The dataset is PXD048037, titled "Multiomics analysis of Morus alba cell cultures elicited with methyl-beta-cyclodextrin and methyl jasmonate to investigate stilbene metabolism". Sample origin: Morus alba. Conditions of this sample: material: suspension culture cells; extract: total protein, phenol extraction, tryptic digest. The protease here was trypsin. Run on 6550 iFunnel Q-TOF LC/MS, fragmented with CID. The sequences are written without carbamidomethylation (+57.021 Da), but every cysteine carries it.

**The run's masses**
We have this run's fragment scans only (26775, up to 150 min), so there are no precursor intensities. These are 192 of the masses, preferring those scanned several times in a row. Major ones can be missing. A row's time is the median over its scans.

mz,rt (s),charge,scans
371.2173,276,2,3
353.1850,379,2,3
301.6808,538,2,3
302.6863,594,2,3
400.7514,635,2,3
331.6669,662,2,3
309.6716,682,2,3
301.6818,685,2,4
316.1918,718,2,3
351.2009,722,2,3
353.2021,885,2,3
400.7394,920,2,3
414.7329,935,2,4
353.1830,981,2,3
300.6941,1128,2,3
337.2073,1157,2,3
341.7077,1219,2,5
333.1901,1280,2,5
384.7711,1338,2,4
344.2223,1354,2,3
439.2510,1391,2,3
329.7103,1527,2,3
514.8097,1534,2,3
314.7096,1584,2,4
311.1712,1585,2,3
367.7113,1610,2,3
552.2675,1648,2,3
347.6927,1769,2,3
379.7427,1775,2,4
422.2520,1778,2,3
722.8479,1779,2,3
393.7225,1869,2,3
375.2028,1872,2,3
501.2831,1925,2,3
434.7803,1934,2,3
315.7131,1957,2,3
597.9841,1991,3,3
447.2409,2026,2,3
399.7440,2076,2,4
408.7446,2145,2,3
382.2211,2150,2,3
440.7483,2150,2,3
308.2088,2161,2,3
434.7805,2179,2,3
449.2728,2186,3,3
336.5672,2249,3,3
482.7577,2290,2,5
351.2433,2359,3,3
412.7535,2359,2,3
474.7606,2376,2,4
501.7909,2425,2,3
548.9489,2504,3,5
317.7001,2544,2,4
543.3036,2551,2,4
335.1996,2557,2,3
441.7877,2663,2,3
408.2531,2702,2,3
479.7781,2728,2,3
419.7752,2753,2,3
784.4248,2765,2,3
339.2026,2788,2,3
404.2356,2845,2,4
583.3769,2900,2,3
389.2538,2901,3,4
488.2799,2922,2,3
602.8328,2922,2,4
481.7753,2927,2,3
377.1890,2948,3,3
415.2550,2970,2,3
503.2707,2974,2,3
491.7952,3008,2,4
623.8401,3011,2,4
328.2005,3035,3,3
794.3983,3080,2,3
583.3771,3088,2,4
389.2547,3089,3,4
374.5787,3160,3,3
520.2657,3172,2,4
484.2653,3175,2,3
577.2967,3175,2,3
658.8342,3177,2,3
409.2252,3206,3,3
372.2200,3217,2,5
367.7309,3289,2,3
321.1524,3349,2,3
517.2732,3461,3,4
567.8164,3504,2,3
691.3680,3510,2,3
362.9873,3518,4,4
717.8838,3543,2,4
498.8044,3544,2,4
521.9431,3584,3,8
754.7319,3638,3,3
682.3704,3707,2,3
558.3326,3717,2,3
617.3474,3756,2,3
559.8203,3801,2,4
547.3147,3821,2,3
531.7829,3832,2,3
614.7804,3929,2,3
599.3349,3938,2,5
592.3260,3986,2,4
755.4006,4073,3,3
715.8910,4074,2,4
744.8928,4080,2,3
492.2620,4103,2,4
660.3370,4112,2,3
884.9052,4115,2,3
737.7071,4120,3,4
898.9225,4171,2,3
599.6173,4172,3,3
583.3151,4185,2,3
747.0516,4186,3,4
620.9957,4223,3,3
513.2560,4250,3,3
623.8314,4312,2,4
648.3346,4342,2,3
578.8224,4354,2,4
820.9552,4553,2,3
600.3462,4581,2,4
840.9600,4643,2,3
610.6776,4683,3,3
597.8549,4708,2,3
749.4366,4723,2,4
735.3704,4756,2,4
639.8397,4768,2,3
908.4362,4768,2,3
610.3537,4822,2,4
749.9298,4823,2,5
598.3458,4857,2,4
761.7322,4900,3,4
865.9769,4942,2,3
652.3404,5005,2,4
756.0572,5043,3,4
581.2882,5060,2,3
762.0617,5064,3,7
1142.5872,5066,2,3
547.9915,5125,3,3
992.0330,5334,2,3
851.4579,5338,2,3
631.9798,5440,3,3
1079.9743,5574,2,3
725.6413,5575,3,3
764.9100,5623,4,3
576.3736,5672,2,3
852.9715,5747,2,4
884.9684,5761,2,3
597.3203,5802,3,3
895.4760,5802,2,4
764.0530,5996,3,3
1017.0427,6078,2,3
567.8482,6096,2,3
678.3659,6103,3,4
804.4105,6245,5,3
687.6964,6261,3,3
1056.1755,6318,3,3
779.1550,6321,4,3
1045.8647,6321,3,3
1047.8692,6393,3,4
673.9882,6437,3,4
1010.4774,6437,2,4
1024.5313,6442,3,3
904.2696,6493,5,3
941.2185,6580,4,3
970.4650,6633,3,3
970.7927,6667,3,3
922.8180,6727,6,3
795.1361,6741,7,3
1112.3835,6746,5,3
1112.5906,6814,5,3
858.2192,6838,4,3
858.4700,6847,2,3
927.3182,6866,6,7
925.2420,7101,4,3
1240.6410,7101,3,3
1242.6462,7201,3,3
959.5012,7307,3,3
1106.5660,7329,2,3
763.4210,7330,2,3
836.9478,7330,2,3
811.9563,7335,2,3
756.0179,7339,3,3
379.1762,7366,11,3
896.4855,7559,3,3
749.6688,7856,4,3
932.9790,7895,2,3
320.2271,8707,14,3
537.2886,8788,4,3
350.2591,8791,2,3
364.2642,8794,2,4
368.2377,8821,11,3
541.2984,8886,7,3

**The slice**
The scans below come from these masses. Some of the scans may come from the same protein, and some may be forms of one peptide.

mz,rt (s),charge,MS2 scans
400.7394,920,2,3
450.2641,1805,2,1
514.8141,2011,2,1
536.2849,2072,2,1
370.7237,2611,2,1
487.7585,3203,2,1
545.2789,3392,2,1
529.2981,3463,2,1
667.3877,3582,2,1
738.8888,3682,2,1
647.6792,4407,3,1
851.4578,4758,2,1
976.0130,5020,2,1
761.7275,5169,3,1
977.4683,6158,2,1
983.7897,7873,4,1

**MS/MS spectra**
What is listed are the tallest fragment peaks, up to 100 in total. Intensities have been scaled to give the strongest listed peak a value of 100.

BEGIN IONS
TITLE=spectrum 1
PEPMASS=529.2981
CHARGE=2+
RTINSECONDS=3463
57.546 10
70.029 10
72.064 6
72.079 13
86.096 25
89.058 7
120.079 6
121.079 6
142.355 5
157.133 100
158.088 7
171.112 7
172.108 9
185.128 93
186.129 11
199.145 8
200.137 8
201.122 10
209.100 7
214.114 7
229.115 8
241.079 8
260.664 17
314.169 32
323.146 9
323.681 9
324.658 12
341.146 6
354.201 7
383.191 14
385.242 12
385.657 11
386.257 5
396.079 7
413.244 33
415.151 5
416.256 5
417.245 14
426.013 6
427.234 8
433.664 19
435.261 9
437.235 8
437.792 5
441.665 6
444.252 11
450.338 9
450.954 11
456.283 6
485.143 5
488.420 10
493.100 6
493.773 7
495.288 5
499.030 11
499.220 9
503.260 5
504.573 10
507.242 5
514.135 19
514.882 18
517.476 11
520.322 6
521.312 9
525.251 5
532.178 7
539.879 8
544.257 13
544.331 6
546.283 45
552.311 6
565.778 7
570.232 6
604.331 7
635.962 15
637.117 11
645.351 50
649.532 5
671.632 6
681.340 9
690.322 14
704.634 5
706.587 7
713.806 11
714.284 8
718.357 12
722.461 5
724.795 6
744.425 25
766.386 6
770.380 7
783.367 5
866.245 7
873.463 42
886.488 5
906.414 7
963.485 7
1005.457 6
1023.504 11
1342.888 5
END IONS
Candidates:
1) ALEVVEELR: 0.99
Peaks accounted for: 72.079 = immonium V, 86.096 = immonium L/I, 157.133 = a2+, 185.128 = b2+, 199.145 = internal-VV, 201.122 = internal-EV-CO, 229.115 = internal-EV, 314.169 = b3+, 385.242 = a4+, 413.244 = b4+, 417.245 = y3+, 437.235 = y7++, 493.773 = y8++, 546.283 = y4+, 645.351 = y5+, 744.425 = y6+, 770.380 = b7+, 873.463 = y7+

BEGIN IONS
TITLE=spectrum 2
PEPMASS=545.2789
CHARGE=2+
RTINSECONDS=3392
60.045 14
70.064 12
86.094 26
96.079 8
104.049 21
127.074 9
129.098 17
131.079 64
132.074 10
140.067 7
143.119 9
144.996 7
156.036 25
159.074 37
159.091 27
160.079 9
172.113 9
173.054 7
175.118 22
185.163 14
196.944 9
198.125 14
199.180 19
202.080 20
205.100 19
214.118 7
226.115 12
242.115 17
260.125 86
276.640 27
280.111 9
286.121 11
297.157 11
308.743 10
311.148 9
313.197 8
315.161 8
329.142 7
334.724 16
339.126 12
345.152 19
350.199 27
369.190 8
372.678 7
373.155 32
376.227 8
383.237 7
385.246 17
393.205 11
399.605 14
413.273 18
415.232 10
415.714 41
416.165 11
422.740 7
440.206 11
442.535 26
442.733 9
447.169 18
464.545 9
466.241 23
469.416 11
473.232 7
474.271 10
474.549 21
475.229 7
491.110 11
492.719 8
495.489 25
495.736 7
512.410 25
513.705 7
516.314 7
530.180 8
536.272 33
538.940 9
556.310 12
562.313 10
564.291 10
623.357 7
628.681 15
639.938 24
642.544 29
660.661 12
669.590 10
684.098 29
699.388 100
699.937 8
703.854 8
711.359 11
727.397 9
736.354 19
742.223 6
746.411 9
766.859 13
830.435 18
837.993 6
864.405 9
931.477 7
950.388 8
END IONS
Candidates:
1) SATMPQWIR: 0.90
Peaks accounted for: 60.045 = a1+, 70.064 = immonium P, 86.094 = immonium L/I, 131.079 = a2+, 159.074 = b2+, 159.091 = immonium W, 160.079 = b2+ isotope, 175.118 = y1+, 242.115 = b3-H2O+, 260.125 = b3+, 350.199 = y5++, 373.155 = b4-H2O+, 415.714 = y6++, 466.241 = y7++, 474.271 = y3+, 536.272 = precursor-H2O++, 699.388 = y5+, 830.435 = y6+, 931.477 = y7+

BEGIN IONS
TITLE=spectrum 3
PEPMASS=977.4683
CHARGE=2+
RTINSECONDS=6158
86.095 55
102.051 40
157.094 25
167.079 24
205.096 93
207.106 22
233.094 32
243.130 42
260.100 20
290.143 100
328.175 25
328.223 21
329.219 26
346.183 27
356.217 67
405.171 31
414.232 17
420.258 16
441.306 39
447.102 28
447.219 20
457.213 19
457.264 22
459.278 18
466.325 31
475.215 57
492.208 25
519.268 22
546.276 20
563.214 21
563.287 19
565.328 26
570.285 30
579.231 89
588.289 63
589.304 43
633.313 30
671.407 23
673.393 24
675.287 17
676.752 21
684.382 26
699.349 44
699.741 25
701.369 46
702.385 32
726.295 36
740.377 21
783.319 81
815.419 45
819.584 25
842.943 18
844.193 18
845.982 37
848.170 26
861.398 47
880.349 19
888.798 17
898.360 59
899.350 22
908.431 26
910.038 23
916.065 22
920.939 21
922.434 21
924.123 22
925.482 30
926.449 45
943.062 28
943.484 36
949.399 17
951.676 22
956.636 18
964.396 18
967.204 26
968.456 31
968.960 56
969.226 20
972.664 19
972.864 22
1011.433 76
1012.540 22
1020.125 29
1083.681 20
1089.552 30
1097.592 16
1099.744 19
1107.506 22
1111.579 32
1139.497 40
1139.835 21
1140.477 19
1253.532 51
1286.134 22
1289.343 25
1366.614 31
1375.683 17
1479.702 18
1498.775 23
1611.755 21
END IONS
Candidates:
1) TMLELLNQLDGFSSDDR: 0.99
Peaks accounted for: 86.095 = immonium L/I, 205.096 = a2+, 233.094 = b2+, 290.143 = y2+, 346.183 = b3+, 356.217 = internal-LEL, 405.171 = y3+, 457.213 = b4-H2O+, 475.215 = b4+, 492.208 = y4+, 570.285 = b5-H2O+, 579.231 = y5+, 675.287 = y12-NH3++, 726.295 = y6+, 783.319 = y7+, 815.419 = b7+, 861.398 = y15++, 880.349 = y8-H2O+, 898.360 = y8+, 925.482 = b8-H2O+, 926.449 = b8-NH3+, 943.484 = b8+, 968.456 = precursor-H2O++, 968.960 = precursor-NH3++, 1011.433 = y9+, 1139.497 = y10+, 1253.532 = y11+, 1366.614 = y12+, 1375.683 = b12+, 1479.702 = y13+

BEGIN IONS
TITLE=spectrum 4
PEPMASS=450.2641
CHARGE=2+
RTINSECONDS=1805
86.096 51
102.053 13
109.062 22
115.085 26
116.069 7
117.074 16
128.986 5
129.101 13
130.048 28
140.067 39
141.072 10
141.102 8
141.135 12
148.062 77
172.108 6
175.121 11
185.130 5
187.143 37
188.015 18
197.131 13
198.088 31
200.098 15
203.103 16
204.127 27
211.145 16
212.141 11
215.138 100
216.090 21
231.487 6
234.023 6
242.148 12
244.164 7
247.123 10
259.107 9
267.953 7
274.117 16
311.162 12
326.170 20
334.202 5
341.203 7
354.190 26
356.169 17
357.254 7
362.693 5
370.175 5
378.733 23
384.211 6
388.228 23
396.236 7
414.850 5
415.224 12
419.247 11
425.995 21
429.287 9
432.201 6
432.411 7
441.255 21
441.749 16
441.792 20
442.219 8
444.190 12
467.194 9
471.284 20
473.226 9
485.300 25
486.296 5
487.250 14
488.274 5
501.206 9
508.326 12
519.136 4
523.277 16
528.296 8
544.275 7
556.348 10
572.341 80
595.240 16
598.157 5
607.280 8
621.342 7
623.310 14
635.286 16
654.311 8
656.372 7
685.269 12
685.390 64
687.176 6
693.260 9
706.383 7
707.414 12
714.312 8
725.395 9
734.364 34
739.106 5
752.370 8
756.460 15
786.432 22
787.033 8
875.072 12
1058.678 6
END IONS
Candidates:
1) LTEAGALPK: 0.98
Peaks accounted for: 86.096 = immonium L/I, 129.101 = y1-H2O+, 187.143 = a2+, 197.131 = b2-H2O+, 215.138 = b2+, 244.164 = y2+, 326.170 = b3-H2O+, 357.254 = y3+, 415.224 = b4+, 441.255 = precursor-H2O++, 441.749 = precursor-NH3++, 485.300 = y5+, 556.348 = y6+, 656.372 = b7+, 685.390 = y7+, 786.432 = y8+

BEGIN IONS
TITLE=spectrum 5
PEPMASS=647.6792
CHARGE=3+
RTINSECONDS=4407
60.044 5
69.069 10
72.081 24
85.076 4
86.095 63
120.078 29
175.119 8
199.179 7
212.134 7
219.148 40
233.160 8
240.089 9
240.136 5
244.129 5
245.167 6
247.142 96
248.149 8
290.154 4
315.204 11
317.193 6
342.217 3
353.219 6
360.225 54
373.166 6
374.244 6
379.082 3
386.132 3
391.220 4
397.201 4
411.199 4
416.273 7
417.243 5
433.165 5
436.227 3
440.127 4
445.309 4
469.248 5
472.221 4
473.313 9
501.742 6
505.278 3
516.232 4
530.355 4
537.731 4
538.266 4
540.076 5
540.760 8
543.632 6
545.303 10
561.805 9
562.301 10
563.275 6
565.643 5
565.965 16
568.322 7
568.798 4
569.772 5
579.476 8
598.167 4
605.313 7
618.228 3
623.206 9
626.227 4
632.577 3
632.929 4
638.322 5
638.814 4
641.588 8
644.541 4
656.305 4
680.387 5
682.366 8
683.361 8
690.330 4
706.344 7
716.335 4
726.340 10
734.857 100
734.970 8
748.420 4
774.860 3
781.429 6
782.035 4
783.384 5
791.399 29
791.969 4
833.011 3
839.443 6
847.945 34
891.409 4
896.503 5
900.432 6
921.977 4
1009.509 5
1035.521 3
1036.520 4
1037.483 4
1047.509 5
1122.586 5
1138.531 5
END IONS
Candidates:
1) VFLIGDSSGGNLVHEVAAR: 0.99
Peaks accounted for: 60.044 = immonium S, 72.081 = immonium V, 86.095 = immonium L/I, 120.078 = immonium F, 175.119 = y1+, 219.148 = a2+, 247.142 = b2+, 317.193 = y3+, 342.217 = b3-H2O+, 360.225 = b3+, 374.244 = internal-FLI, 391.220 = y7++, 473.313 = b4+, 545.303 = y5+, 561.805 = y11++, 605.313 = y12++, 682.366 = y6+, 706.344 = y14++, 726.340 = y15-NH3++, 734.857 = y15++, 781.429 = y7+, 791.399 = y16++, 839.443 = b17-H2O++, 847.945 = y17++, 1047.509 = b11+, 1122.586 = y11+

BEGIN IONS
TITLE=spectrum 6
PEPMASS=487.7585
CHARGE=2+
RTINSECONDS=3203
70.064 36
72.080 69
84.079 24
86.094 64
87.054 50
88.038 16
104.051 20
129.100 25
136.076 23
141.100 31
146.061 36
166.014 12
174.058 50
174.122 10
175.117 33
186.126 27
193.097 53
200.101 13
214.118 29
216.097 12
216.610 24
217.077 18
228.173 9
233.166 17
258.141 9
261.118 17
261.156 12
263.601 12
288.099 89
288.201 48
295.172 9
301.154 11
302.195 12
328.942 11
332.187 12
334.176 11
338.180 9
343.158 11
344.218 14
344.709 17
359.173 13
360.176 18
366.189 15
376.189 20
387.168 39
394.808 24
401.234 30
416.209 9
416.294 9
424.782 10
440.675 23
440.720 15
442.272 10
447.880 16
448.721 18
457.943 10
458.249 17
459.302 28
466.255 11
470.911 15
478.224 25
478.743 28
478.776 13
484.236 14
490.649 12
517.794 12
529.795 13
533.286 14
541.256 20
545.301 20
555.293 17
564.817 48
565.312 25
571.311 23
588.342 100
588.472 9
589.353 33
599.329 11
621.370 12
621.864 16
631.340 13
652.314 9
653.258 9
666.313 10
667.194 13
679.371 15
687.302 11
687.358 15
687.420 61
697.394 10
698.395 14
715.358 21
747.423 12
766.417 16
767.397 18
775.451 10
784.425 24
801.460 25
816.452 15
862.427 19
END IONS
Candidates: no confident match

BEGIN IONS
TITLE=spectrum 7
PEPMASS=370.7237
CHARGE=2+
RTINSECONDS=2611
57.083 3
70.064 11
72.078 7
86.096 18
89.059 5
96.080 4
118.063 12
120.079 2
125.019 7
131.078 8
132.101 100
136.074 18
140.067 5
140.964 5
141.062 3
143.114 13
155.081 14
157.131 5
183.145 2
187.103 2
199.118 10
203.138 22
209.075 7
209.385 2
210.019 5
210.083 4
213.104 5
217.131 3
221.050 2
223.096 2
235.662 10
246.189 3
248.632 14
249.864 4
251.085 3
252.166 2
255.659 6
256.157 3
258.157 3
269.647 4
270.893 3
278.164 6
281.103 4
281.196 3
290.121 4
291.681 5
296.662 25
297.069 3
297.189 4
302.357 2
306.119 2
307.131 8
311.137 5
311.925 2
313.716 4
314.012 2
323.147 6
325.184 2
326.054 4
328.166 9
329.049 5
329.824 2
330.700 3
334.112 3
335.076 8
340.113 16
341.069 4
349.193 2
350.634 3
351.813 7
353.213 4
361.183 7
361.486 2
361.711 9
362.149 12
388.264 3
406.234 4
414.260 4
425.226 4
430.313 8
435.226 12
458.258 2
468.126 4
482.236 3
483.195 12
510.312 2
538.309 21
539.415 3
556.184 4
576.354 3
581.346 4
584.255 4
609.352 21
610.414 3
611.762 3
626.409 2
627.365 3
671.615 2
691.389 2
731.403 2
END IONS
Candidates:
1) GRNPLAL: 0.80
Peaks accounted for: 70.064 = immonium P, 86.096 = immonium L/I, 132.101 = y1+, 203.138 = y2+, 296.662 = b6-NH3++, 325.184 = internal-NPL, 328.166 = b3+, 425.226 = b4+, 510.312 = a5+, 538.309 = b5+, 581.346 = a6+, 609.352 = b6+

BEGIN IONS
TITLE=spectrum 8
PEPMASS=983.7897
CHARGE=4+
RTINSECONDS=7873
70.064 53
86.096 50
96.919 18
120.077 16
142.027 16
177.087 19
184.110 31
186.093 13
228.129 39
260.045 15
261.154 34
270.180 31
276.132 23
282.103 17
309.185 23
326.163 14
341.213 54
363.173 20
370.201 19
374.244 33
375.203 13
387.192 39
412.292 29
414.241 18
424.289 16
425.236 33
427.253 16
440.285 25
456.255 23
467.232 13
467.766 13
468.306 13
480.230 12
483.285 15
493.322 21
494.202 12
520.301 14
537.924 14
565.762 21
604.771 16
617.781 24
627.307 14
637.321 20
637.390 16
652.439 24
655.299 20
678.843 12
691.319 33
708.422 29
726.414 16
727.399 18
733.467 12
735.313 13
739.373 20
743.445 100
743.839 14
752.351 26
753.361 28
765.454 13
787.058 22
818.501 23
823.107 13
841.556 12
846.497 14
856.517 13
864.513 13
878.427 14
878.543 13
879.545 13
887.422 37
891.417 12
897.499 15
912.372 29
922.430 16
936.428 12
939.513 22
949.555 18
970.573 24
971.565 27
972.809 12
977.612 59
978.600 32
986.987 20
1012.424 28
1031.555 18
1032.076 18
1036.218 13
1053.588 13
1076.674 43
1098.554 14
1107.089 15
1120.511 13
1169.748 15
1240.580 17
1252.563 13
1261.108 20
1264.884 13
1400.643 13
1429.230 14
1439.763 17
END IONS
Candidates:
1) VGLVAPIDVIVPPGNTGLDPSQTSFFQVLNIPTK(carb)INK: 0.40
Peaks accounted for: 70.064 = immonium P, 86.096 = immonium L/I, 261.154 = y2+, 270.180 = b3+, 374.244 = y3+, 375.203 = internal-FQV, 412.292 = a5+, 427.253 = internal-DVIV, 440.285 = b5+, 637.390 = internal-PIDVIV, 726.414 = y6-NH3+, 743.445 = y6+, 765.454 = b8+, 846.497 = b9-H2O+, 856.517 = y7+, 864.513 = b9+, 970.573 = y8+, 977.612 = b10+, 1076.674 = b11+

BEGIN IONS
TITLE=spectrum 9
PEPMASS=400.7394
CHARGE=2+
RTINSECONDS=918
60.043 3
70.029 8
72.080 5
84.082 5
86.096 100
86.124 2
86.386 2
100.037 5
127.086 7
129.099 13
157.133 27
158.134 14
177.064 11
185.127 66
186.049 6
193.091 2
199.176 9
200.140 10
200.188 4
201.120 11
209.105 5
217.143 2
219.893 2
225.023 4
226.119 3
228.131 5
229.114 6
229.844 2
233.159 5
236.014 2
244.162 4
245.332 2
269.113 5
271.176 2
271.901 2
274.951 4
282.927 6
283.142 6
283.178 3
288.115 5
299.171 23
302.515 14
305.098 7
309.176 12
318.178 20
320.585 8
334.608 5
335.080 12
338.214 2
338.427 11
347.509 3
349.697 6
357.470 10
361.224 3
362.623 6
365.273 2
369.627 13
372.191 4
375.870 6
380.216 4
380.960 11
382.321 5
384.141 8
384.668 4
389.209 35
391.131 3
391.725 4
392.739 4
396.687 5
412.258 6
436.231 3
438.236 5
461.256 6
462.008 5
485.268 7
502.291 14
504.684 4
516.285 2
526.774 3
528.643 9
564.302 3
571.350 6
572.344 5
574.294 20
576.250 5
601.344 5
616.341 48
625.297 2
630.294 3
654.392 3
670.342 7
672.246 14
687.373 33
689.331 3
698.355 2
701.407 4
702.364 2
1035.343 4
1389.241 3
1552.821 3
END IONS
Candidates:
1) AINIANGK: 0.85
Peaks accounted for: 84.082 = immonium K-NH3, 86.096 = immonium L/I, 157.133 = a2+, 185.127 = b2+, 271.176 = a3+, 299.171 = b3+, 318.178 = y3+, 372.191 = y4-NH3+, 389.209 = y4+, 391.725 = precursor-H2O++, 412.258 = b4+, 485.268 = y5-NH3+, 502.291 = y5+, 616.341 = y6+

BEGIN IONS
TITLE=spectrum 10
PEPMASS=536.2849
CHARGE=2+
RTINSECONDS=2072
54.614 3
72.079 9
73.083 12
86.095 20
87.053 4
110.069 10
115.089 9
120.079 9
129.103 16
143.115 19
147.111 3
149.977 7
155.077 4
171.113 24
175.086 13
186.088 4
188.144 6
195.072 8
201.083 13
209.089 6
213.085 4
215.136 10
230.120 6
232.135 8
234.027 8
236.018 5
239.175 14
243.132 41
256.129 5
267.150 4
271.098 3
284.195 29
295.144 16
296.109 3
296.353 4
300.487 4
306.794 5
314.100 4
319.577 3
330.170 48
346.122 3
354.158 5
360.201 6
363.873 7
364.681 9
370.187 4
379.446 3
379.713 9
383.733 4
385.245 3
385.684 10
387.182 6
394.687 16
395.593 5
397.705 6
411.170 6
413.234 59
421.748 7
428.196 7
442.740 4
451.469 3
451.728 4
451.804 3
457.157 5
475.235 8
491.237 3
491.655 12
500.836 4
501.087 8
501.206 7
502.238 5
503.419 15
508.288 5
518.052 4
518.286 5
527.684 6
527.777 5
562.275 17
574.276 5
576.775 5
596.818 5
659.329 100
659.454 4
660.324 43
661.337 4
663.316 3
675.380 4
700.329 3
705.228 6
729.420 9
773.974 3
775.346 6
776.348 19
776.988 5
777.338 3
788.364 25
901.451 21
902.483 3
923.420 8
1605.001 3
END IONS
Candidates:
1) AVLEPAMQGR: 0.99
Peaks accounted for: 72.079 = immonium V, 86.095 = immonium L/I, 143.115 = a2+, 171.113 = b2+, 215.136 = internal-LE-CO, 232.135 = y2+, 243.132 = internal-LE, 284.195 = b3+, 330.170 = y6++, 360.201 = y3+, 385.245 = a4+, 385.684 = y7-H2O++, 394.687 = y7++, 413.234 = b4+, 428.196 = internal-PAMQ, 491.237 = y4+, 527.777 = precursor-NH3++, 562.275 = y5+, 659.329 = y6+, 788.364 = y7+, 901.451 = y8+

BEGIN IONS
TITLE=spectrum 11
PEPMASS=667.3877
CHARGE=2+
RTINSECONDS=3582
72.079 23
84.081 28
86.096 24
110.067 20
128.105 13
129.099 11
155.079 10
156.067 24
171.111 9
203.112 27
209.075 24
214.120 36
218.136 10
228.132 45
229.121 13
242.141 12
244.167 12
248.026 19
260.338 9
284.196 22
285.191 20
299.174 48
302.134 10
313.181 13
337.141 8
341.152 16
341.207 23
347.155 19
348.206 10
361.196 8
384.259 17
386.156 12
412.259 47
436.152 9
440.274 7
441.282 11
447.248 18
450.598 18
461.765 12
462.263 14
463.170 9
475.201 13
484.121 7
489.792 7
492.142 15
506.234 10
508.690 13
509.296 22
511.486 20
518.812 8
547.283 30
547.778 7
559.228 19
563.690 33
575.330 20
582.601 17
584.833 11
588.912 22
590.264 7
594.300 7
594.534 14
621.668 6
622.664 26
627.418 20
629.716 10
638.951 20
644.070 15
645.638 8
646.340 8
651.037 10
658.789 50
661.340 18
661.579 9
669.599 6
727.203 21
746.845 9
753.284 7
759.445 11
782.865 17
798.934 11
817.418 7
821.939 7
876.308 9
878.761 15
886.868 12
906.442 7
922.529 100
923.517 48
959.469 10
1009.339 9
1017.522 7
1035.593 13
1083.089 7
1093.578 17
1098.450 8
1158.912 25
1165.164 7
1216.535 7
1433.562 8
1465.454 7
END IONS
Candidates:
1) VAGAIPIHPGFVR: 0.90
Peaks accounted for: 72.079 = immonium V, 86.096 = immonium L/I, 171.111 = b2+, 228.132 = b3+, 299.174 = b4+, 384.259 = a5+, 412.259 = b5+, 461.765 = y8++, 462.263 = y8++ isotope, 575.330 = y5+, 759.445 = b8+, 922.529 = y8+, 1035.593 = y9+

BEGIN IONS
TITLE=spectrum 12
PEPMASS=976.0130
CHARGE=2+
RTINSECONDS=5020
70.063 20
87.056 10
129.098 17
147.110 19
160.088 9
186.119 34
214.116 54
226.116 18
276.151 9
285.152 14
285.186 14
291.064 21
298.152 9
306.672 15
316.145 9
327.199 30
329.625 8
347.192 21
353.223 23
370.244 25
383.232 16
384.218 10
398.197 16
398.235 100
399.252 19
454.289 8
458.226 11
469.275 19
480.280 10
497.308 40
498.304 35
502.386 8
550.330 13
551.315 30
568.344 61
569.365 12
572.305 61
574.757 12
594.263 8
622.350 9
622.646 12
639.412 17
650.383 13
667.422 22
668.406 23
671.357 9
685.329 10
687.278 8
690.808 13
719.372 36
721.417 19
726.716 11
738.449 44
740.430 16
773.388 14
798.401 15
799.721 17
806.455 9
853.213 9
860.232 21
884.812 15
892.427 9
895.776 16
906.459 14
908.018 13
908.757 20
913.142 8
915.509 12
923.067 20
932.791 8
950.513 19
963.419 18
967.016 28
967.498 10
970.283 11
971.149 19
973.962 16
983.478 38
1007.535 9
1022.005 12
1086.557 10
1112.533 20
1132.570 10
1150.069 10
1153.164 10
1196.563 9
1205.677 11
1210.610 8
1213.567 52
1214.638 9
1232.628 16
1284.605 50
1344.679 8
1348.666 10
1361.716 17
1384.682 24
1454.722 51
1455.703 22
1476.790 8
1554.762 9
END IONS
Candidates:
1) NVLAVAVATEYTFPQAEK: 0.99
Peaks accounted for: 70.063 = immonium P, 87.056 = a1+, 147.110 = y1+, 214.116 = b2+, 226.116 = internal-PQ, 276.151 = y2+, 327.199 = b3+, 347.192 = y3+, 370.244 = a4+, 398.235 = b4+, 458.226 = y4-NH3+, 480.280 = b5-NH3+, 497.308 = b5+, 550.330 = b6-H2O+, 551.315 = b6-NH3+, 568.344 = b6+, 572.305 = y5+, 639.412 = a7+, 650.383 = b7-NH3+, 667.422 = b7+, 719.372 = y6+, 721.417 = b8-NH3+, 738.449 = b8+, 950.513 = b10-H2O+, 967.016 = precursor-H2O++, 967.498 = precursor-NH3++, 983.478 = y8+, 1112.533 = y9+, 1196.563 = y10-NH3+, 1213.567 = y10+, 1214.638 = b12-H2O+, 1232.628 = b12+, 1284.605 = y11+, 1361.716 = b13-H2O+, 1454.722 = y13+, 1476.790 = b14+

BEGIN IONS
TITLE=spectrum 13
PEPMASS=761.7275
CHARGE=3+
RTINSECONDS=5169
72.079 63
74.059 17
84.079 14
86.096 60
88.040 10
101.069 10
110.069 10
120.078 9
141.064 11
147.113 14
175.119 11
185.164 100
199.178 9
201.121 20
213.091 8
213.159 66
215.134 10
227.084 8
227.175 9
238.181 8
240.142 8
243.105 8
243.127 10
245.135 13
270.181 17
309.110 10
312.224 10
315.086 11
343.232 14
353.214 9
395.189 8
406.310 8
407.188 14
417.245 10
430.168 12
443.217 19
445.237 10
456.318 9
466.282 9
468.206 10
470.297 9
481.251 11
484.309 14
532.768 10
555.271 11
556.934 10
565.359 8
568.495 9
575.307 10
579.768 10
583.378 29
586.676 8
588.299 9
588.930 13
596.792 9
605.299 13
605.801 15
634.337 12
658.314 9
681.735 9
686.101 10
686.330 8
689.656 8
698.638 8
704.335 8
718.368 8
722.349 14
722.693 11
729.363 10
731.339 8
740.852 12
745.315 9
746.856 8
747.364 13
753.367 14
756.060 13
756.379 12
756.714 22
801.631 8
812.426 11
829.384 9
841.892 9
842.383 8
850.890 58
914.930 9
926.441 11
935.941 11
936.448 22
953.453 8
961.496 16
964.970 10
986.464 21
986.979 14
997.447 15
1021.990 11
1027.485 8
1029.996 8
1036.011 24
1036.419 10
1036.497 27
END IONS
Candidates: not identified

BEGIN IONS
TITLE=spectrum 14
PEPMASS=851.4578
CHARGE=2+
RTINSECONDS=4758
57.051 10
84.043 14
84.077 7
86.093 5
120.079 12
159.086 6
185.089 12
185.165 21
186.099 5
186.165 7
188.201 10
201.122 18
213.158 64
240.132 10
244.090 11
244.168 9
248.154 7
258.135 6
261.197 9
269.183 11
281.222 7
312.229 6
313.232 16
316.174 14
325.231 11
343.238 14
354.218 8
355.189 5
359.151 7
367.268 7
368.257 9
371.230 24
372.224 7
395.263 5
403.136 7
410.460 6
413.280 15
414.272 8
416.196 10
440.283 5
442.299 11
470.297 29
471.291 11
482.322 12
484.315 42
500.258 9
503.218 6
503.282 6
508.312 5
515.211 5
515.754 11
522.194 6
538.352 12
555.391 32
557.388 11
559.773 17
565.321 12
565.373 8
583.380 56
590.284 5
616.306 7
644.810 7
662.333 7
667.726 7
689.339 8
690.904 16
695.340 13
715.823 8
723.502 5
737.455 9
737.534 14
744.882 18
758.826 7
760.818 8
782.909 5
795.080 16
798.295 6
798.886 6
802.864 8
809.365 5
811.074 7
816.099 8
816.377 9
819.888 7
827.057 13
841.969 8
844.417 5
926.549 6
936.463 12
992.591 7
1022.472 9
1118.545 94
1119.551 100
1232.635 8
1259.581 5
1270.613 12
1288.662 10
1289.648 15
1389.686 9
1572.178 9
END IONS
Candidates:
1) VLVTGLPSSASWQDLK selected as M+1: 0.60
2) VLVTGLPSSASWQ(deam)DLK: 0.05
The 1 Da shift has two readings: isotope or deamidation.
Peaks accounted for (best match): 84.043 = immonium Q-NH3, 185.165 = a2+, 213.158 = b2+, 312.229 = b3+, 371.230 = internal-LVTG, 395.263 = b4-H2O+, 413.280 = b4+, 442.299 = a5+, 470.297 = b5+, 503.282 = y4+, 559.773 = y10++, 565.373 = b6-H2O+, 583.380 = b6+, 744.882 = y14++, 841.969 = precursor-H2O++, 1118.545 = y10+, 1119.551 = y10+ isotope, 1288.662 = y12+, 1389.686 = y13+

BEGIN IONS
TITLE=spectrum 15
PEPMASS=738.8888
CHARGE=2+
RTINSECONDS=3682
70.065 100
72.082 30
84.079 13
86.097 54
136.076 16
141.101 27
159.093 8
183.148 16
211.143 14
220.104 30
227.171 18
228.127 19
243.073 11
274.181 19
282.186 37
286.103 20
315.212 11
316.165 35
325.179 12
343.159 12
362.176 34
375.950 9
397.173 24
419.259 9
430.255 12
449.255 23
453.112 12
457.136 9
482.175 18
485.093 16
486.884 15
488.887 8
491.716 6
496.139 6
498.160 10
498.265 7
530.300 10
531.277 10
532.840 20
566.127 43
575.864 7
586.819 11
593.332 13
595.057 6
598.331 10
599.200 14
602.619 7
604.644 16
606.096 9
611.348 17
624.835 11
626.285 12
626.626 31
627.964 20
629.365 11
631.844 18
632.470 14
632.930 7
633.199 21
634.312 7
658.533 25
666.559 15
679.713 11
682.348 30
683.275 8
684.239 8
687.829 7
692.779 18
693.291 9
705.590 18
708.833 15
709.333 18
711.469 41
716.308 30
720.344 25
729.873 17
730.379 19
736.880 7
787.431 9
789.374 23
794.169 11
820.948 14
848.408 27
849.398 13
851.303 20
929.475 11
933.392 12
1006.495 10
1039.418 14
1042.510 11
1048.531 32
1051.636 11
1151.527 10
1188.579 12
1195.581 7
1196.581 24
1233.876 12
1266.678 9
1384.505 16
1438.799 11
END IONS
Candidates:
1) LPAFTVQESESIR: 0.95
2) IPAFTVQESESIR: 0.05
Mass alone cannot separate the I and L versions.
Peaks accounted for (best match): 70.065 = immonium P, 72.082 = immonium V, 86.097 = immonium L/I, 183.148 = a2+, 211.143 = b2+, 282.186 = b3+, 316.165 = internal-PAF, 530.300 = b5+, 611.348 = b6-H2O+, 629.365 = b6+, 682.348 = y12++, 720.344 = y6+, 729.873 = precursor-H2O++, 730.379 = precursor-NH3++, 848.408 = y7+, 929.475 = y8-H2O+, 1048.531 = y9+, 1195.581 = y10+

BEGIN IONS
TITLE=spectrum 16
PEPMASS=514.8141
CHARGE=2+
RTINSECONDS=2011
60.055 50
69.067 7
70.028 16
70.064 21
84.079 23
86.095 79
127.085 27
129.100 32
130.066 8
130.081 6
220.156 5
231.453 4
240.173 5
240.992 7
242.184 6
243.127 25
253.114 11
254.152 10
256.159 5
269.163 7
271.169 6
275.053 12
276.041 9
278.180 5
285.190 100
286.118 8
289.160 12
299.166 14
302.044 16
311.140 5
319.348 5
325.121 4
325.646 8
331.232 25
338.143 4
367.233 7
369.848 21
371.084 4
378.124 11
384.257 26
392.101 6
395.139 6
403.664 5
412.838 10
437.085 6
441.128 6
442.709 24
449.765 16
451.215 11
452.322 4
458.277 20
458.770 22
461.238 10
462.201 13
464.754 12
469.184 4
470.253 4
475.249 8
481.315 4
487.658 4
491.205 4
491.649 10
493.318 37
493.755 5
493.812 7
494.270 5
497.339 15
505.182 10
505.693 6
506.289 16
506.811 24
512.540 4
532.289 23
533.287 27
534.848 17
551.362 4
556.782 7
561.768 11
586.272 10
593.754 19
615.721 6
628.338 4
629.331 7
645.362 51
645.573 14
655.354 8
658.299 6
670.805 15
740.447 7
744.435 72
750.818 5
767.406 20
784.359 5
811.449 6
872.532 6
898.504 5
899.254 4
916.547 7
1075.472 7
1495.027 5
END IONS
Candidates:
1) IK(carb)VIAATNR: 0.65
2) (carb)-IKVIAATNR: 0.25
The site of the modification is ambiguous.
Peaks accounted for (best match): 86.095 = immonium L/I, 240.173 = b4-H2O++, 285.190 = b2+, 289.160 = y2+, 367.233 = b3-NH3+, 384.257 = b3+, 449.765 = y8-NH3++, 458.277 = y8++, 461.238 = y4+, 497.339 = b4+, 506.289 = precursor-NH3++, 532.289 = y5+, 551.362 = b5-NH3+, 628.338 = y6-NH3+, 645.362 = y6+, 740.447 = b7+, 744.435 = y7+, 898.504 = y8-NH3+

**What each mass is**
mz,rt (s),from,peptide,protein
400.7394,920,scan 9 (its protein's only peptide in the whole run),AINIANGK,D-lactate dehydrogenase (cytochrome) (W9S121) (rests on one peptide)
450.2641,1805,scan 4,LTEAGALPK,Glutaredoxin (X2C0H0)
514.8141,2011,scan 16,IK(carb)VIAATNR (site uncertain),26S protease regulatory subunit 6A-A-like protein (W9RKL9)
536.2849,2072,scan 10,AVLEPAMQGR,DEAD-box ATP-dependent RNA helicase 53 (W9T057)
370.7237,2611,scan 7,GRNPLAL (uncertain),"DEAD-box ATP-dependent RNA helicase 53 (W9T057), if the peptide is right"
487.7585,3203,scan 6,no label,-
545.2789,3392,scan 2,SATMPQWIR,DEAD-box ATP-dependent RNA helicase 53 (W9T057)
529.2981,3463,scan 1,ALEVVEELR,RNA-binding protein Luc7-like 2 (W9RF29)
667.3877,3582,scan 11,VAGAIPIHPGFVR,Putative carboxylesterase 6 (W9RTE1)
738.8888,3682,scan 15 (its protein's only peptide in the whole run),LPAFTVQESESIR,Beta-glucosidase 11 (W9SZ74) (rests on one peptide)
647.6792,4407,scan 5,VFLIGDSSGGNLVHEVAAR,Putative carboxylesterase 6 (W9RTE1)
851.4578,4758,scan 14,VLVTGLPSSASWQDLK selected as M+1 (uncertain),"Pre-mRNA-splicing factor SF2 (W9S4L6), if the peptide is right"
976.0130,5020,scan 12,NVLAVAVATEYTFPQAEK,60S acidic ribosomal protein P0 (W9R644)
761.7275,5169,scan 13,no label,-
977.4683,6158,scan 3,TMLELLNQLDGFSSDDR,26S protease regulatory subunit 6A-A-like protein (W9RKL9)
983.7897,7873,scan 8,VGLVAPIDVIVPPGNTGLDPSQTSFFQVLNIPTK(carb)INK (only a guess),"60S acidic ribosomal protein P0 (W9R644), if the peptide is right"

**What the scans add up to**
- Scans 2 and 10: 2 peptides of DEAD-box ATP-dependent RNA helicase 53 (L484_017721, W9T057, Morus notabilis). These scans cover residues 131-140 and 286-294 of its 702 residues. Scan 7 may belong here too.
- Scans 3 and 16: 2 peptides of 26S protease regulatory subunit 6A-A-like protein (L484_000857, W9RKL9, Morus notabilis). These scans cover residues 51-76 of its 181 residues.
- Scans 5 and 11: 2 peptides of Putative carboxylesterase 6 (L484_002486, W9RTE1, Morus notabilis). These scans cover residues 164-182 and 193-205 of its 334 residues.